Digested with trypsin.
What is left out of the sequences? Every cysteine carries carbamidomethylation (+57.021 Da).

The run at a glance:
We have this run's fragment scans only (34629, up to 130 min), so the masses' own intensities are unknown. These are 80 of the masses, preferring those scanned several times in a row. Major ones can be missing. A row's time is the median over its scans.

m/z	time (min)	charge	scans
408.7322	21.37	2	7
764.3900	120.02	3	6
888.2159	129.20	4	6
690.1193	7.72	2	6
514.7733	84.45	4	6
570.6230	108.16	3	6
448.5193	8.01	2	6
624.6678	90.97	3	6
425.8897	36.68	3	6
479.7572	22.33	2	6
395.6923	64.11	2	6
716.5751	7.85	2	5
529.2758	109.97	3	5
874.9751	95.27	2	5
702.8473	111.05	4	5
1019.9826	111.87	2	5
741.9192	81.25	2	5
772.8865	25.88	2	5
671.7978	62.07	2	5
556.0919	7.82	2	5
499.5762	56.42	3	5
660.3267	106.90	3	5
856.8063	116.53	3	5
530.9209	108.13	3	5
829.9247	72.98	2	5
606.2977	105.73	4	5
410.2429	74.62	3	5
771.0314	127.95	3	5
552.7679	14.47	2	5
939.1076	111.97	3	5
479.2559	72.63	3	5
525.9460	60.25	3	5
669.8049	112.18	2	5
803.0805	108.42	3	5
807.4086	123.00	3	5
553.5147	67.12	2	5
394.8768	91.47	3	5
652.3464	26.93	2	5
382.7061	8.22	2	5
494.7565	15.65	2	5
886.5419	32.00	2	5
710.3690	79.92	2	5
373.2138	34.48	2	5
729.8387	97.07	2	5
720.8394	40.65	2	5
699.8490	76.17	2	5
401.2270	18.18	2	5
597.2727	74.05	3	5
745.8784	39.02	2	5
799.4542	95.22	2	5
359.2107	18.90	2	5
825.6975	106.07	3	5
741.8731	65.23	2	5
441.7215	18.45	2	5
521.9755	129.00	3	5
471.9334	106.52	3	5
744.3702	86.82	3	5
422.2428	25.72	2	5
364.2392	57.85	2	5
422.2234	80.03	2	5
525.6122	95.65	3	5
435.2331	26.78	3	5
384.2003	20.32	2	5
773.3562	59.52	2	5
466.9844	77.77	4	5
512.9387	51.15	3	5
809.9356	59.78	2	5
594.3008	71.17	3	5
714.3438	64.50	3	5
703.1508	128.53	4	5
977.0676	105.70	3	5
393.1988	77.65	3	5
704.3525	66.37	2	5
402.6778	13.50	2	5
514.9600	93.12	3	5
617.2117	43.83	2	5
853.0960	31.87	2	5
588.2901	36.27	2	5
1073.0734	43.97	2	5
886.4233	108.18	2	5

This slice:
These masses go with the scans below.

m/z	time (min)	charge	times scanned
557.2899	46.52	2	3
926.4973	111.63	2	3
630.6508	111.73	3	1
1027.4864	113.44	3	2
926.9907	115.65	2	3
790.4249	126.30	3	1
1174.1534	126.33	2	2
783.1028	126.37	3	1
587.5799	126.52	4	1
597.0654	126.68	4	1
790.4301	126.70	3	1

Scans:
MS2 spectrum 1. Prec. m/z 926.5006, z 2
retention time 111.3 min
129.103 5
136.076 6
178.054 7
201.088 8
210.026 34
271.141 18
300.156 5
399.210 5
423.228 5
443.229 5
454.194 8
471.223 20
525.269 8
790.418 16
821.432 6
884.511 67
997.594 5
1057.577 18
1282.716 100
Best match: AEVNGVPGMLPPLDTITK (prob. 90%)
Explained peaks: 1282.72: y12, 884.51: y8, 471.22: b5, 271.14: VNG internal, 201.09: b2, 454.19: b5-NH3, 997.59: y9, 300.16: b3, 443.23: a5, 423.23: PPLD internal, 129.10: y1-H2O, 399.21: PGML internal

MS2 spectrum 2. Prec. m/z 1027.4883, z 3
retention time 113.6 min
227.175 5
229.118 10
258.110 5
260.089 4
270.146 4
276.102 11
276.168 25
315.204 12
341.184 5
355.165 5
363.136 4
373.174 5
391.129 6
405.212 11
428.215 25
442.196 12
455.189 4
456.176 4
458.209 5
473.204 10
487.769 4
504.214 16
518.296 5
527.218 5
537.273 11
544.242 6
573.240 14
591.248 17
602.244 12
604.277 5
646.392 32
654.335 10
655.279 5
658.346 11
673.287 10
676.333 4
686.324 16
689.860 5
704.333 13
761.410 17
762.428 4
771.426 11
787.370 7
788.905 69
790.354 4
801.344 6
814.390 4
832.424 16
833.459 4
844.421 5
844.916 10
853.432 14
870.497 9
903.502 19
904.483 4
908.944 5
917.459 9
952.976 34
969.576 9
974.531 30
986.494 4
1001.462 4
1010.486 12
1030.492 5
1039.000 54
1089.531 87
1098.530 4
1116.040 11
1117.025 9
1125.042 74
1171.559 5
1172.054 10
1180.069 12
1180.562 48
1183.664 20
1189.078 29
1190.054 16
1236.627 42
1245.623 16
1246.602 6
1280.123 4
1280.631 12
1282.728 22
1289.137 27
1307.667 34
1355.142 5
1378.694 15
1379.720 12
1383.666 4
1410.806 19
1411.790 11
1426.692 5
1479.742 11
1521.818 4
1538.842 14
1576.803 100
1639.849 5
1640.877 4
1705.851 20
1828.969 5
Best match: LDSGMSLQATGDAQEPTAAFDAAADKLETR (prob. 99%)
Explained peaks: 1576.80: y15, 1089.53: y21++, 1125.04: y22++, 788.91: y15++, 1039.00: y20++, 1180.56: y23-NH3++, 1236.63: y11, 952.98: y18++, 1307.67: y12, 646.39: y5, 974.53: y9, 1189.08: y23++, 1289.14: y25++, 276.17: y2, 1705.85: y16, 903.50: y8, 591.25: b6, 761.41: y6, 504.21: b5, 1245.62: y24++, 686.32: b7-H2O, 1378.69: y13, 853.43: y16++, 573.24: b6-H2O, 704.33: b7, 1280.63: y25-NH3++, 1180.07: y23-H2O++, 1010.49: y19++, 1479.74: y14, 276.10: SGM internal, 1116.04: y22-H2O++, 405.21: y3, 229.12: b2, 844.92: y16-NH3++, 654.34: y12++, 917.46: y17++, 391.13: DSGM internal, 689.86: y13++, 1030.49: y20-NH3++, 908.94: y17-NH3++, 844.42: y16-H2O++, 518.30: y4, 258.11: QE internal, 341.18: PTAA internal, 1426.69: y28++, 355.17: b4-H2O, 373.17: b4, 814.39: b8-H2O, 270.15: PTA internal, 487.77: y9++, 676.33: a7, 363.14: SGMS internal, 1280.12: y25-H2O++, 260.09: DSG internal

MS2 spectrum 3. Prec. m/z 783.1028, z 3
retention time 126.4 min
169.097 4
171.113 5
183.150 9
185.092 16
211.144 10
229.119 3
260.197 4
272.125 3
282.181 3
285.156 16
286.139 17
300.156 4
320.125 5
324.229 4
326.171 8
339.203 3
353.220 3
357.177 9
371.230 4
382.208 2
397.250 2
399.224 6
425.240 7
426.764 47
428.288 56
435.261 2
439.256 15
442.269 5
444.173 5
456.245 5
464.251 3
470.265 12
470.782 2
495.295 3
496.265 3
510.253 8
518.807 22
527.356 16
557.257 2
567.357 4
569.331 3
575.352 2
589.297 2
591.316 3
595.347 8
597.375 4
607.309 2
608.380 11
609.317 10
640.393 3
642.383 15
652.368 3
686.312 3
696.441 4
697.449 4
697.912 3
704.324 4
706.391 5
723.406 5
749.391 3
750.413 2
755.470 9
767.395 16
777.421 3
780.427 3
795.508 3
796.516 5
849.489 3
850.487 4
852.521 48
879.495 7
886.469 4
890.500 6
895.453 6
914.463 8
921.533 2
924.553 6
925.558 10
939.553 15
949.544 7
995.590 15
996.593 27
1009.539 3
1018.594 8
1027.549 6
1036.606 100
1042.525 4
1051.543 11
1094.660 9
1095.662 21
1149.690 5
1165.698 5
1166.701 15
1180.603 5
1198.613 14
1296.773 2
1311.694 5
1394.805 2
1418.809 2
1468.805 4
Best match: GVQPLLDGVGDFLPSPLDVPAIK (prob. 99%)
Explained peaks: 1036.61: y10, 428.29: y4, 852.52: y8, 426.76: y8++, 518.81: y10++, 285.16: b3, 527.36: y5, 185.09: PS internal, 642.38: y6, 939.55: y9, 439.26: PLLD internal, 1198.61: b12, 1051.54: b11, 608.38: b6, 211.14: PL internal, 183.15: PL-CO internal, 755.47: y7, 510.25: PSPLD internal, 595.35: PLLDGV internal, 326.17: PLD internal, 1018.59: y10-H2O, 879.50: b9, 425.24: PLDV internal, 1149.69: y11, 706.39: y13++, 723.41: b7, 1180.60: b12-H2O, 1311.69: b13, 320.13: GDF internal, 169.10: PA internal, 324.23: PLL internal, 260.20: y2, 1468.81: y14, 282.18: PAI internal, 780.43: b8, 495.30: b5, 229.12: LD internal, 272.13: DGV internal, 777.42: precursor-NH3+++, 339.20: QPL internal, 382.21: b4, 575.35: y11++
Likely co-fragmented peptide: GIDLAVAEVVTHLVK [z=2] - 171.11: b2, 286.14: b3, 399.22: b4, 470.27: b5, 569.33: b6, 597.38: y5, 696.44: y6, 795.51: y7, 924.55: y8, 995.59: y9, 1094.66: y10, 1165.70: y11

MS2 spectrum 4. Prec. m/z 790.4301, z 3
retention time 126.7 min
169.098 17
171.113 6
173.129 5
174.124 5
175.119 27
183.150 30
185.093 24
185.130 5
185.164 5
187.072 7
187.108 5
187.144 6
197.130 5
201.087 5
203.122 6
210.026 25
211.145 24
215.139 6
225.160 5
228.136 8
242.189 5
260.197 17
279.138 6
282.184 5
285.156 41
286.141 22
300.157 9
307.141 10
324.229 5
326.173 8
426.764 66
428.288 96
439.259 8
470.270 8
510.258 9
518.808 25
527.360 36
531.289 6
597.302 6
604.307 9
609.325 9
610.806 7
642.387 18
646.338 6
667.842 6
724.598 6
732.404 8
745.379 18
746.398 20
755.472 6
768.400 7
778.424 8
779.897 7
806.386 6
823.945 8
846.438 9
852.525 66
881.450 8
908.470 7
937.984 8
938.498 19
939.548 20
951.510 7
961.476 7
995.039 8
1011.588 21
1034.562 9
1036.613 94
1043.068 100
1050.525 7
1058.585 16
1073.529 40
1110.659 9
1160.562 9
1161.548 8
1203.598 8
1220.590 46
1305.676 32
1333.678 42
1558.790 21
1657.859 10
Compared with scan 3, the neutral mass is about 21.98 Da heavier. Shared peaks include scan 3's y5, y6, y7, y8, y8++, y9, y10 and y10++. Moved by the same mass: that scan's b11 to 1073.53, b12 to 1220.59, b13 to 1333.68.
Best match: GVQPLLDGVGDFLPSPLDVPAIK and a sodium ion in place of a proton (+21.982 Da), position not fixed by the fragments (prob. 90%)
Explained peaks: 1043.07: y20++, 428.29: y4, 1036.61: y10, 426.76: y8++, 852.53: y8, 1220.59: b12, 1333.68: b13, 285.16: b3, 1073.53: b11, 527.36: y5, 183.15: PL-CO internal, 518.81: y10++, 211.15: PL internal, 185.09: PS internal, 286.14: LDG internal, 939.55: y9, 642.39: y6, 169.10: PA internal, 260.20: y2, 1034.56: y20-NH3++, 609.33: PSPLDV internal, 510.26: PSPLD internal, 937.98: y18++, 326.17: PLD internal, 823.95: y16++, 439.26: PLLD internal, 881.45: y17++, 228.14: VQ internal, 755.47: y7, 282.18: PAI internal, 197.13: VP internal, 324.23: PLL internal, 185.13: AI internal, 242.19: y2-H2O

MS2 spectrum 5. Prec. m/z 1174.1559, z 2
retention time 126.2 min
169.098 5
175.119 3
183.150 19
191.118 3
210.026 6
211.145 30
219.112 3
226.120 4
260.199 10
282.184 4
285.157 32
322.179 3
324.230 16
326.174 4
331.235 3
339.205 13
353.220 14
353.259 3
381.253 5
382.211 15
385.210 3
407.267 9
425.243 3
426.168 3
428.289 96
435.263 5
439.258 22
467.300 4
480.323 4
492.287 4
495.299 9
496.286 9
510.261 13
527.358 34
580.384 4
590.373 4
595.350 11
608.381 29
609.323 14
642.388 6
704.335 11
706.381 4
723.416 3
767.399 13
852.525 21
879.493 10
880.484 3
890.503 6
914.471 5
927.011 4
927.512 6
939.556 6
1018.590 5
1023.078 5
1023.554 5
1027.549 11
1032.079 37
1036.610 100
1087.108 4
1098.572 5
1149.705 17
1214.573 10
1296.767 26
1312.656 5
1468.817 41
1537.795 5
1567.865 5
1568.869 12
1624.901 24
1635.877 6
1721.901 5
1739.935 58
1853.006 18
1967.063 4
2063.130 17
The same neutral mass as scan 3, at another charge and at about the same time. The peaks in common include scan 3's y4, y5, y6, y8, y9, y10, y11 and y14.
Best match: GVQPLLDGVGDFLPSPLDVPAIK (prob. 90%)
Explained peaks: 1036.61: y10, 428.29: y4, 1739.94: y17, 1468.82: y14, 1032.08: y20++, 527.36: y5, 285.16: b3, 211.15: PL internal, 608.38: b6, 1296.77: y12, 1624.90: y16, 439.26: PLLD internal, 852.53: y8, 183.15: PL-CO internal, 1853.01: y18, 1149.71: y11, 2063.13: y20, 324.23: PLL internal, 382.21: b4, 510.26: PSPLD internal, 339.21: QPL internal, 595.35: PLLDGV internal, 879.49: b9, 260.20: y2, 495.30: b5, 939.56: y9, 642.39: y6, 927.51: y18++ isotope, 1023.08: y20-H2O++, 1567.87: y15, 169.10: PA internal, 1018.59: y10-H2O, 1721.90: y17-H2O, 1023.55: y20-NH3++, 381.25: VPAI internal, 706.38: b7-NH3, 467.30: a5, 226.12: QP internal, 927.01: y18++, 326.17: PLD internal, 1087.11: y21-H2O++, 282.18: PAI internal, 580.38: a6, 590.37: b6-H2O, 723.42: b7, 385.21: LDGV internal, 425.24: PLDV internal, 331.24: y3

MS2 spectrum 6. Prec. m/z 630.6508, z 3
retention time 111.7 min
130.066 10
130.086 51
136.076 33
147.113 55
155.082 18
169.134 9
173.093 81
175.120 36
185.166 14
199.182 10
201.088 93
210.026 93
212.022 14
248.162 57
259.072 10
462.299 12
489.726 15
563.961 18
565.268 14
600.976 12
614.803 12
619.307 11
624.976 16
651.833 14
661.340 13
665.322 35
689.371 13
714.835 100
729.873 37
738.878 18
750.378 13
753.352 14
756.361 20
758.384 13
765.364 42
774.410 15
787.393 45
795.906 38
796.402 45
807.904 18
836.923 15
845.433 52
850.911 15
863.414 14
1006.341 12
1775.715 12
Best match: AEVNGVPGMLPPLDTITK, carrying a calcium ion in place of two protons (+37.947 Da) at an undetermined site (prob. 40%)
Explained peaks: 201.09: b2, 173.09: a2, 248.16: y2, 147.11: y1, 845.43: y16++, 130.09: y1-NH3, 787.39: y15-NH3++, 796.40: y15++ isotope, 795.91: y15++, 729.87: y14-H2O++, 738.88: y14++, 563.96: y16+++, 155.08: PG internal, 624.98: precursor-NH3+++, 836.92: y16-NH3++, 651.83: y12-H2O++, 462.30: y4

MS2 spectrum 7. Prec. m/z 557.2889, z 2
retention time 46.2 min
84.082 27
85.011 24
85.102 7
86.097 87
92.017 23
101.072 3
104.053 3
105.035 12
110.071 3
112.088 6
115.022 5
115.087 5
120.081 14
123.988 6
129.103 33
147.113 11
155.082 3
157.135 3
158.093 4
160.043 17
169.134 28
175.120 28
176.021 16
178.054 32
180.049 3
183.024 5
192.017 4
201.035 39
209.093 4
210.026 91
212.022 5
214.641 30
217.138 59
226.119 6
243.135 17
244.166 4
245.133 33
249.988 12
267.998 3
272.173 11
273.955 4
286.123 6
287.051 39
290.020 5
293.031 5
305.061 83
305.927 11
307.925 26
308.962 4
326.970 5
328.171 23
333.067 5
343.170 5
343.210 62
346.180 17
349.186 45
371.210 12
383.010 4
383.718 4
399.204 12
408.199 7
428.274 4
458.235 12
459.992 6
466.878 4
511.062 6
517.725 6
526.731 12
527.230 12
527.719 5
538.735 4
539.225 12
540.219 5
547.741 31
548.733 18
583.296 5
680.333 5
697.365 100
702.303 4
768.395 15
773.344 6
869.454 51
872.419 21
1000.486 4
Best match: IMTAPAADPAR (prob. 99%)
Explained peaks: 697.37: y7, 86.10: imm. L/I, 343.21: y3, 217.14: a2, 869.45: y9, 349.19: y7++, 245.13: b2, 175.12: y1, 328.17: b3-H2O, 346.18: b3, 768.40: y8, 399.20: b4-H2O, 458.24: y4, 112.09: imm. R-NH3, 680.33: y7-NH3, 158.09: y1-NH3, 1000.49: y10, 104.05: imm. M

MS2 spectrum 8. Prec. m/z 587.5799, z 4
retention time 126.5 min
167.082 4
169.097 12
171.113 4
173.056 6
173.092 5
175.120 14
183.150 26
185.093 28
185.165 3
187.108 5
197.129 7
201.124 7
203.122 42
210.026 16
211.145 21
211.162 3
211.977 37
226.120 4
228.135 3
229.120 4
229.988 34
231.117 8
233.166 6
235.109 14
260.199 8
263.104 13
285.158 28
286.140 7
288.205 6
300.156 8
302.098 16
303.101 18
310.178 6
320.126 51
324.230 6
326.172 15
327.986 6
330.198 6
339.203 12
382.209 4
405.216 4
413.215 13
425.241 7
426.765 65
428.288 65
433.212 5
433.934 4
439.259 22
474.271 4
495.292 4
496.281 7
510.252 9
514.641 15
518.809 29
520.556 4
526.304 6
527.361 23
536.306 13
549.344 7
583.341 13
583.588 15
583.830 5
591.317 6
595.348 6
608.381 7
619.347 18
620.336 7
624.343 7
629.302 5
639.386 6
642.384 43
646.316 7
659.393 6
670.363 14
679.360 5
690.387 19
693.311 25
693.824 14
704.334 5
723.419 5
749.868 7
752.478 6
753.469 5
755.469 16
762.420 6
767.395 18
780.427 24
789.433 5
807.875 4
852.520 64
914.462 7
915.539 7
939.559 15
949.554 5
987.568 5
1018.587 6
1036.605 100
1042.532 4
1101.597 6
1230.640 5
The same neutral mass as scan 3, at another charge and at about the same time. Recurring here: scan 3's y5, y6, y7, y8, y8++, y9, y10 and y10++.
Best match: GVQPLLDGVGDFLPSPLDVPAIK (prob. 99%)
Explained peaks: 1036.61: y10, 426.77: y8++, 428.29: y4, 852.52: y8, 320.13: GDF internal, 642.38: y6, 518.81: y10++, 285.16: b3, 780.43: b8, 527.36: y5, 439.26: PLLD internal, 755.47: y7, 939.56: y9, 326.17: PLD internal, 339.20: QPL internal, 260.20: y2, 608.38: b6, 286.14: LDG internal, 425.24: PLDV internal, 496.28: PLLDG internal, 1018.59: y10-H2O, 595.35: PLLDGV internal, 324.23: PLL internal, 762.42: b8-H2O, 433.21: GDFL internal, 382.21: b4, 495.29: b5

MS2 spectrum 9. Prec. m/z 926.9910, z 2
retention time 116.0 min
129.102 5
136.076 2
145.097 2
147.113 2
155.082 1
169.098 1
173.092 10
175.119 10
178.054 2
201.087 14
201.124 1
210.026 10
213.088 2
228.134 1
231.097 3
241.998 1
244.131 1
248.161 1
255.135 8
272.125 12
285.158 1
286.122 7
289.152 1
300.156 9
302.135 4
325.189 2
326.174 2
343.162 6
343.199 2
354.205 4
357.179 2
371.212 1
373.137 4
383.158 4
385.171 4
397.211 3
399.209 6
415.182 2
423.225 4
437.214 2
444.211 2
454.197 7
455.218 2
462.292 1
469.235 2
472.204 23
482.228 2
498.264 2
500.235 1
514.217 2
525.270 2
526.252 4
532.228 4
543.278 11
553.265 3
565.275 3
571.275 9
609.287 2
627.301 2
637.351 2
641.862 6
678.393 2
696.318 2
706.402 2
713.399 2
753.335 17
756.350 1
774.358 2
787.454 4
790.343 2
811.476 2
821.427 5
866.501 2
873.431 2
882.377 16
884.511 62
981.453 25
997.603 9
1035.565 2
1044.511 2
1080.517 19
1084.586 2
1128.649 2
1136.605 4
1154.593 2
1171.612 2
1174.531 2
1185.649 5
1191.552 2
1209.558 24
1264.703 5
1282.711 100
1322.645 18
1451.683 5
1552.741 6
Relative to scan 1, this peptide measures about 0.98 Da heavier. Shared peaks include that scan's b2, b3, y8, y9 and y12. Shifted by that mass: scan 1's b5 to 472.20.
Best match: AEVN[+0.9840]GVPGMLPPLDTITK (prob. 99%)
Explained peaks: 1282.71: y12, 884.51: y8, 472.20: b5, 201.09: b2, 272.13: VN[+0.9840]G internal, 543.28: a6, 173.09: a2, 997.60: y9, 300.16: b3, 571.28: b6, 286.12: PGM internal, 454.20: b5-H2O, 641.86: y12++, 399.21: PGML internal, 1264.70: y12-H2O, 129.10: y1-H2O, 1185.65: y11, 423.23: PPLD internal, 787.45: y7, 553.27: b6-H2O, 415.18: b4, 444.21: a5, 326.17: PLD internal, 147.11: y1, 866.50: y8-H2O, 155.08: PG internal, 462.29: y4, 248.16: y2

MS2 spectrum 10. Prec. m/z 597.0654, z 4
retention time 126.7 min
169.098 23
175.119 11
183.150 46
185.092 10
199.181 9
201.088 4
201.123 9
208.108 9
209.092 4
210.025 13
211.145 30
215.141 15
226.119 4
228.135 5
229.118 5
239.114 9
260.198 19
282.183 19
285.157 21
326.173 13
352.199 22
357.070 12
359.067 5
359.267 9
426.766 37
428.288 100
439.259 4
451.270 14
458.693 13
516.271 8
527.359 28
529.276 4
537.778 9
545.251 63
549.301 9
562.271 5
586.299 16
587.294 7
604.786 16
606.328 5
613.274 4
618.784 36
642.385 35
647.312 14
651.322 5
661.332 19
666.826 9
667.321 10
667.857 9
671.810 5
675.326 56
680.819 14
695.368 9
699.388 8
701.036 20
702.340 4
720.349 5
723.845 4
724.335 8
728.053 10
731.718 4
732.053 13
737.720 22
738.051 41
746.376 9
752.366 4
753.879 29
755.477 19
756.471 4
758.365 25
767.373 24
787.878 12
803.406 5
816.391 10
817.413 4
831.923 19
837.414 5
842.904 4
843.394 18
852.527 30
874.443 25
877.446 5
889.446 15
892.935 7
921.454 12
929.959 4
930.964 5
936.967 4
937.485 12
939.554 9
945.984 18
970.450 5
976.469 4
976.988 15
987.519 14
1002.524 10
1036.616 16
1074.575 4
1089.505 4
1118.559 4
Compared with scan 5, the neutral mass is about 37.94 Da heavier. Shared peaks include scan 5's b3, y2, y4, y5, y6, y8, y9 and y10. Shifted by that mass, divided by the ion's charge: that scan's y18++ to 945.98.
Best match: GVQPLLDGVGDFLPSPLDVPAIK and a calcium ion in place of two protons (+37.947 Da), position not fixed by the fragments (prob. 90%)
Explained peaks: 428.29: y4, 426.77: y8++, 642.39: y6, 852.53: y8, 753.88: y14++, 527.36: y5, 285.16: b3, 260.20: y2, 282.18: PAI internal, 831.92: y16++, 755.48: y7, 945.98: y18++, 1036.62: y10, 889.45: y17++, 326.17: PLD internal, 937.49: y18-NH3++, 1002.52: y19++, 939.55: y9, 803.41: y15++, 936.97: y18-H2O++, 439.26: PLLD internal, 1089.51: b11

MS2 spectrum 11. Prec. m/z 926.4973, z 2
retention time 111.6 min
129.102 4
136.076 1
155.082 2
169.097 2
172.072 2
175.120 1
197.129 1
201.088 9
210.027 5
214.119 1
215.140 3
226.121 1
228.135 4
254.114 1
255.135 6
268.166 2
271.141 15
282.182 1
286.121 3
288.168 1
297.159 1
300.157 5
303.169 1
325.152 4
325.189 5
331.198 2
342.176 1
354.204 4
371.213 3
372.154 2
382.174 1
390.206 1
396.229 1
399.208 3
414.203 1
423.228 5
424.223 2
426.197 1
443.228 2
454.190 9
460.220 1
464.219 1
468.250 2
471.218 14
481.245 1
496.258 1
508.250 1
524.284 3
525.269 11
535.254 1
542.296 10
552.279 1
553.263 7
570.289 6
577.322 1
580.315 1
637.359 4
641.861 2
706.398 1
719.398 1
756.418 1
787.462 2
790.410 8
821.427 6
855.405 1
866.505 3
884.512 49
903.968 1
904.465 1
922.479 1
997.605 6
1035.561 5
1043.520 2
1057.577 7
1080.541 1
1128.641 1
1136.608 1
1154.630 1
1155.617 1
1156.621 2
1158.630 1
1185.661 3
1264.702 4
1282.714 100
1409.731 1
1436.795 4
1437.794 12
The same precursor as scan 1 and at about the same time. Recurring here: that scan's b2, b3, b5, y8, y9 and y12.
Best match: AEVNGVPGMLPPLDTITK (prob. 99%)
Explained peaks: 1282.71: y12, 884.51: y8, 271.14: VNG internal, 471.22: b5, 542.30: a6, 201.09: b2, 553.26: b6-NH3, 570.29: b6, 997.61: y9, 423.23: PPLD internal, 300.16: b3, 129.10: y1-H2O, 1264.70: y12-H2O, 637.36: PPLDTI internal, 866.51: y8-H2O, 399.21: PGML internal, 1185.66: y11, 215.14: TI internal, 172.07: NG internal, 443.23: a5, 641.86: y12++, 787.46: y7, 155.08: PG internal, 414.20: b4, 214.12: VN internal, 552.28: b6-H2O, 197.13: VP internal, 1128.64: y10, 577.32: y5, 496.26: PGMLP internal, 855.41: b9

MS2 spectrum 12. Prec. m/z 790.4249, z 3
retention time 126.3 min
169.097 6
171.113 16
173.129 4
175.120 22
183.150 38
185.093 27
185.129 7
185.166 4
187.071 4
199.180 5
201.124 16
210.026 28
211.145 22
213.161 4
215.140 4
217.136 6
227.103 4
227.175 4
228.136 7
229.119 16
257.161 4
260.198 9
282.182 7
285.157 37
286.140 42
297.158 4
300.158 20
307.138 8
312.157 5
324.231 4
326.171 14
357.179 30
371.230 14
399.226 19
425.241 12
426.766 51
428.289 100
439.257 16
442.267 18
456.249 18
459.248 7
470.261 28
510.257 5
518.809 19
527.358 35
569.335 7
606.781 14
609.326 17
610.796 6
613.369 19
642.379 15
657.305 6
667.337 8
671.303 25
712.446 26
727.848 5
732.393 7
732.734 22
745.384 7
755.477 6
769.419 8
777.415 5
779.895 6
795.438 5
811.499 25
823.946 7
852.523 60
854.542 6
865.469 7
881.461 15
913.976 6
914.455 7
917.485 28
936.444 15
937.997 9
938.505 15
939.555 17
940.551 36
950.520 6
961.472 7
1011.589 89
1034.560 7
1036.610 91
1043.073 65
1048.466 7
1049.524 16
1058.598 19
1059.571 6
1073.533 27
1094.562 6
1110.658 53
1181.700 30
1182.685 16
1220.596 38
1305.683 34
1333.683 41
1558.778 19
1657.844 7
Same precursor as scan 4 and at about the same time. Shared peaks include that scan's y8++, y9, y10, y10++, y16++, y17++, y18++ and y20++.
Best match: GVQPLLDGVGDFLPSPLDVPAIK with a sodium ion in place of a proton (+21.982 Da) (unlocalised) (prob. 90%)
Explained peaks: 428.29: y4, 1036.61: y10, 1043.07: y20++, 852.52: y8, 426.77: y8++, 286.14: LDG internal, 1333.68: b13, 1220.60: b12, 285.16: b3, 527.36: y5, 1305.68: a13, 1073.53: b11, 518.81: y10++, 399.23: LLDG internal, 939.56: y9, 609.33: PSPLDV internal, 439.26: PLLD internal, 642.38: y6, 881.46: y17++, 938.51: y18++ isotope, 326.17: PLD internal, 425.24: PLDV internal, 260.20: y2, 938.00: y18++, 823.95: y16++, 282.18: PAI internal, 1034.56: y20-NH3++, 755.48: y7, 312.16: DVP internal, 795.44: y15++, 510.26: PSPLD internal, 324.23: PLL internal, 257.16: a3

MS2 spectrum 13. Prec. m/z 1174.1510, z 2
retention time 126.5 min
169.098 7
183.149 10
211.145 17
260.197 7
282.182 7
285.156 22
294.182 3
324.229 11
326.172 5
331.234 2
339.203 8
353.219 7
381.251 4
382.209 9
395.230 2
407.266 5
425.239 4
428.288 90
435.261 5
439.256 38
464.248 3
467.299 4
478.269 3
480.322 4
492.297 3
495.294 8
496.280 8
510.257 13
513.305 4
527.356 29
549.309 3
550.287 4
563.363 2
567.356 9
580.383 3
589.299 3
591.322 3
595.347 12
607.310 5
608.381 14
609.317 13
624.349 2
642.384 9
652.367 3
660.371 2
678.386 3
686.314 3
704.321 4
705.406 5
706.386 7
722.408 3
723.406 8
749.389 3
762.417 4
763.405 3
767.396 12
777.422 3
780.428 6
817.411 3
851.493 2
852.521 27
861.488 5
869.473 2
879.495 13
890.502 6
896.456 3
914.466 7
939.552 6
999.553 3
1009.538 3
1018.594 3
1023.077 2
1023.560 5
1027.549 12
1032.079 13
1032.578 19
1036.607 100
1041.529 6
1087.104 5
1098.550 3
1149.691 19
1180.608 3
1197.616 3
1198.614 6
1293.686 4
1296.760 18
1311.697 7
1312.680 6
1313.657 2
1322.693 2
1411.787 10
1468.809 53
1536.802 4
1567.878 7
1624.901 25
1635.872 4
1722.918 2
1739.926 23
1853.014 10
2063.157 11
The same neutral mass as scan 3, at another charge and at about the same time. Recurring here: scan 3's y4, y5, y6, y8, y9, y10, y11 and y14.
Best match: GVQPLLDGVGDFLPSPLDVPAIK (prob. 99%)
Explained peaks: 1036.61: y10, 428.29: y4, 1468.81: y14, 439.26: PLLD internal, 527.36: y5, 852.52: y8, 1624.90: y16, 1739.93: y17, 285.16: b3, 1149.69: y11, 1032.58: y20++ isotope, 1296.76: y12, 211.15: PL internal, 608.38: b6, 1032.08: y20++, 879.50: b9, 510.26: PSPLD internal, 595.35: PLLDGV internal, 2063.16: y20, 324.23: PLL internal, 1853.01: y18, 183.15: PL-CO internal, 1411.79: y13, 382.21: b4, 642.38: y6, 339.20: QPL internal, 723.41: b7, 495.29: b5, 496.28: PLLDG internal, 169.10: PA internal, 1567.88: y15, 260.20: y2, 1311.70: b13, 282.18: PAI internal, 1198.61: b12, 939.55: y9, 780.43: b8, 326.17: PLD internal, 861.49: b9-H2O, 1087.10: y21-H2O++, 1023.56: y20-NH3++, 1293.69: b13-H2O, 467.30: a5, 425.24: PLDV internal, 762.42: b8-H2O, 381.25: VPAI internal, 1018.59: y10-H2O, 478.27: b5-NH3, 580.38: a6, 1180.61: b12-H2O, 763.41: b8-NH3, 1023.08: y20-H2O++, 331.23: y3, 395.23: LPSP internal

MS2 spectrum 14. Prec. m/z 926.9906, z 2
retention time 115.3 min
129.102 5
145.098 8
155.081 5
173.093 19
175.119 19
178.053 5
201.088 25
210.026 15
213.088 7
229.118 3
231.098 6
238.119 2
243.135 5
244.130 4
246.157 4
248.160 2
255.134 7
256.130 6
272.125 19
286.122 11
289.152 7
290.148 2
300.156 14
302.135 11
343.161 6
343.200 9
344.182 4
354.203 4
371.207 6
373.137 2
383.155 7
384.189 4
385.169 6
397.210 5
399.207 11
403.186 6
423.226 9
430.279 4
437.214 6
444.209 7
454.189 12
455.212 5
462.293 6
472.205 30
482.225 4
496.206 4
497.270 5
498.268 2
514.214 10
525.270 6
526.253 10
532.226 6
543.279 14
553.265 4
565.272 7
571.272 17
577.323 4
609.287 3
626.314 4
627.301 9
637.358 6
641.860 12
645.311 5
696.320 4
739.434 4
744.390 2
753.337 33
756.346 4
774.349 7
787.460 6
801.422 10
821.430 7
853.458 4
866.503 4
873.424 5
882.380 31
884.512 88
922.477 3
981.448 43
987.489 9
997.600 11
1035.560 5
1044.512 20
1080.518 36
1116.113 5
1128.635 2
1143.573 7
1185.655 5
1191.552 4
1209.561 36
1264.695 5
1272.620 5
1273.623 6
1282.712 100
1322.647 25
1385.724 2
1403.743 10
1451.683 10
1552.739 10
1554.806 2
The same precursor as scan 9. Shared peaks include scan 9's y2, y4, y7, y8, y9, y11, y12 and y12++.
Best match: AEVN[+0.9840]GVPGMLPPLDTITK (prob. 98%)
Explained peaks: 1282.71: y12, 884.51: y8, 472.21: b5, 201.09: b2, 272.13: VN[+0.9840]G internal, 173.09: a2, 571.27: b6, 543.28: a6, 300.16: b3, 641.86: y12++, 454.19: b5-H2O, 286.12: PGM internal, 997.60: y9, 399.21: PGML internal, 423.23: PPLD internal, 444.21: a5, 462.29: y4, 787.46: y7, 637.36: PPLDTI internal, 1264.70: y12-H2O, 1185.66: y11, 129.10: y1-H2O, 553.27: b6-H2O, 577.32: y5, 866.50: y8-H2O, 1128.64: y10, 248.16: y2

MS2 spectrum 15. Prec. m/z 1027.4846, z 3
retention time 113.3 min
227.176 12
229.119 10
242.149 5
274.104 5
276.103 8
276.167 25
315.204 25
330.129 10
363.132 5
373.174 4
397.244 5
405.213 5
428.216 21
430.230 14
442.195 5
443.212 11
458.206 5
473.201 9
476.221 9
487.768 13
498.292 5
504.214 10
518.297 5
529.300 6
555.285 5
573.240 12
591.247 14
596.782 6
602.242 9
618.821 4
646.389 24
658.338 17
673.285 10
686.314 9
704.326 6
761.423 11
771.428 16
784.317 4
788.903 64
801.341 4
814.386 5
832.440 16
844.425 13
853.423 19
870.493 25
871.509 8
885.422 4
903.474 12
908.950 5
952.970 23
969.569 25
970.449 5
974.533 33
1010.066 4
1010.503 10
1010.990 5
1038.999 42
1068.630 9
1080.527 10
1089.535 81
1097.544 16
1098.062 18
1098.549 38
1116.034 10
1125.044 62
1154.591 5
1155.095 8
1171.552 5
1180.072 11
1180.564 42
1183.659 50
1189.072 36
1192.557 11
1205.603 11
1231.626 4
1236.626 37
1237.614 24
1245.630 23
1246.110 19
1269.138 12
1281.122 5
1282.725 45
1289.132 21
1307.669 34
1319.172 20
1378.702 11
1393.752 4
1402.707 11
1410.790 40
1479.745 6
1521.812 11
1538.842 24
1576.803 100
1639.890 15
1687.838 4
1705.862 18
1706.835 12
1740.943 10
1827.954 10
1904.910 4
The same precursor as scan 2 and at about the same time. Shared peaks include that scan's y16++, y18++, y19++, y20++, y22++, y23++, y24++ and y25++.
Best match: LDSGMSLQATGDAQEPTAAFDAAADKLETR (prob. 99%)
Explained peaks: 1576.80: y15, 1089.54: y10, 788.90: y15++, 1125.04: y22++, 1039.00: y20++, 1180.56: y23-NH3++, 1236.63: y11, 1189.07: y23++, 1307.67: y12, 974.53: y9, 276.17: y2, 646.39: y5, 1245.63: y24++, 952.97: y18++, 1289.13: y25++, 853.42: y16++, 1705.86: y16, 832.44: y7, 591.25: b6, 487.77: y9++, 844.43: y16-H2O++, 903.47: y8, 573.24: b6-H2O, 1378.70: y13, 1180.07: y23-H2O++, 761.42: y6, 504.21: b5, 1010.50: y19++, 229.12: b2, 1116.03: y22-H2O++, 1080.53: y21-H2O++, 476.22: a5, 686.31: b7-H2O, 276.10: SGM internal, 704.33: b7, 1479.75: y14, 908.95: y17-NH3++, 405.21: y3, 814.39: b8-H2O, 274.10: TGD internal, 363.13: SGMS internal, 242.15: LQ internal, 518.30: y4, 1904.91: y18, 885.42: b9-H2O, 373.17: b4, 1687.84: y16-H2O, 618.82: y11++
Likely co-fragmented peptide: ILSTTQQVDVVVLEVDPAK [z=2] - 227.18: b2, 315.20: y3, 430.23: y4, 529.30: y5, 658.34: y6, 771.43: y7, 870.49: y8, 969.57: y9, 1068.63: y10, 1183.66: y11, 1282.73: y12, 1410.79: y13, 1538.84: y14, 1639.89: y15, 1740.94: y16

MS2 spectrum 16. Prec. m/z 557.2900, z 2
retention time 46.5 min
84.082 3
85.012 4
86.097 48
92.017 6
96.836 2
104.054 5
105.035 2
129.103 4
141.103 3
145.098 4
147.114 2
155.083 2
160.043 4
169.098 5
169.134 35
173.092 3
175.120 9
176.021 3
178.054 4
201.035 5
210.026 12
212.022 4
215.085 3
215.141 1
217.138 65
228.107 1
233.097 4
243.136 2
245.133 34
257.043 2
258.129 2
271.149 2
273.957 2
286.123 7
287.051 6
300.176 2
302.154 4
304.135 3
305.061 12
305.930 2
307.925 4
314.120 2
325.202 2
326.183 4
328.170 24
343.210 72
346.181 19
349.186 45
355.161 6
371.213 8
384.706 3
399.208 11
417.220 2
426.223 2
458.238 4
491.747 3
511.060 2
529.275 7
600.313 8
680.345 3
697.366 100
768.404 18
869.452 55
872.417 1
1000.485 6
The same precursor as scan 7 and at about the same time. Recurring here: scan 7's y1, y3, y4, y7, y7++, y8, y9 and y10.
Best match: IMTAPAADPAR (prob. 99%)
Explained peaks: 697.37: y7, 343.21: y3, 217.14: a2, 869.45: y9, 86.10: imm. L/I, 349.19: y7++, 245.13: b2, 328.17: b3-H2O, 346.18: b3, 768.40: y8, 399.21: b4-H2O, 175.12: y1, 600.31: y6, 286.12: MTA-H2O internal, 529.28: y5, 1000.49: y10, 355.16: PAAD internal, 169.10: AP internal, 104.05: imm. M, 145.10: TA-CO internal, 458.24: y4, 326.18: y3-NH3, 233.10: MT internal, 173.09: TA internal, 215.09: MT-H2O internal, 141.10: AP-CO internal, 491.75: y10-H2O++, 384.71: y8++, 304.14: MTA internal, 680.35: y7-NH3, 426.22: y9-H2O++, 155.08: TA-H2O internal, 325.20: y3-H2O, 417.22: b4

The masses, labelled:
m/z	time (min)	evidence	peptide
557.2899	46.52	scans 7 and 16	IMTAPAADPAR
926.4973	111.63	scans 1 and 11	AEVNGVPGMLPPLDTITK
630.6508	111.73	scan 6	AEVNGVPGMLPPLDTITK with a calcium ion in place of two protons (+37.947 Da) (unlocalised) (only a guess)
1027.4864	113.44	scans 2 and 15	LDSGMSLQATGDAQEPTAAFDAAADKLETR
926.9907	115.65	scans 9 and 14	AEVN[+0.9840]GVPGMLPPLDTITK
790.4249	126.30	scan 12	GVQPLLDGVGDFLPSPLDVPAIK + a sodium ion in place of a proton (+21.982 Da) (site open)
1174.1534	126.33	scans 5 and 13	GVQPLLDGVGDFLPSPLDVPAIK
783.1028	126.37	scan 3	GVQPLLDGVGDFLPSPLDVPAIK
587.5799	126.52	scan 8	GVQPLLDGVGDFLPSPLDVPAIK
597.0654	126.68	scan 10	GVQPLLDGVGDFLPSPLDVPAIK, carrying a calcium ion in place of two protons (+37.947 Da) at an undetermined site
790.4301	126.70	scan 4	GVQPLLDGVGDFLPSPLDVPAIK with a sodium ion in place of a proton (+21.982 Da) (unlocalised)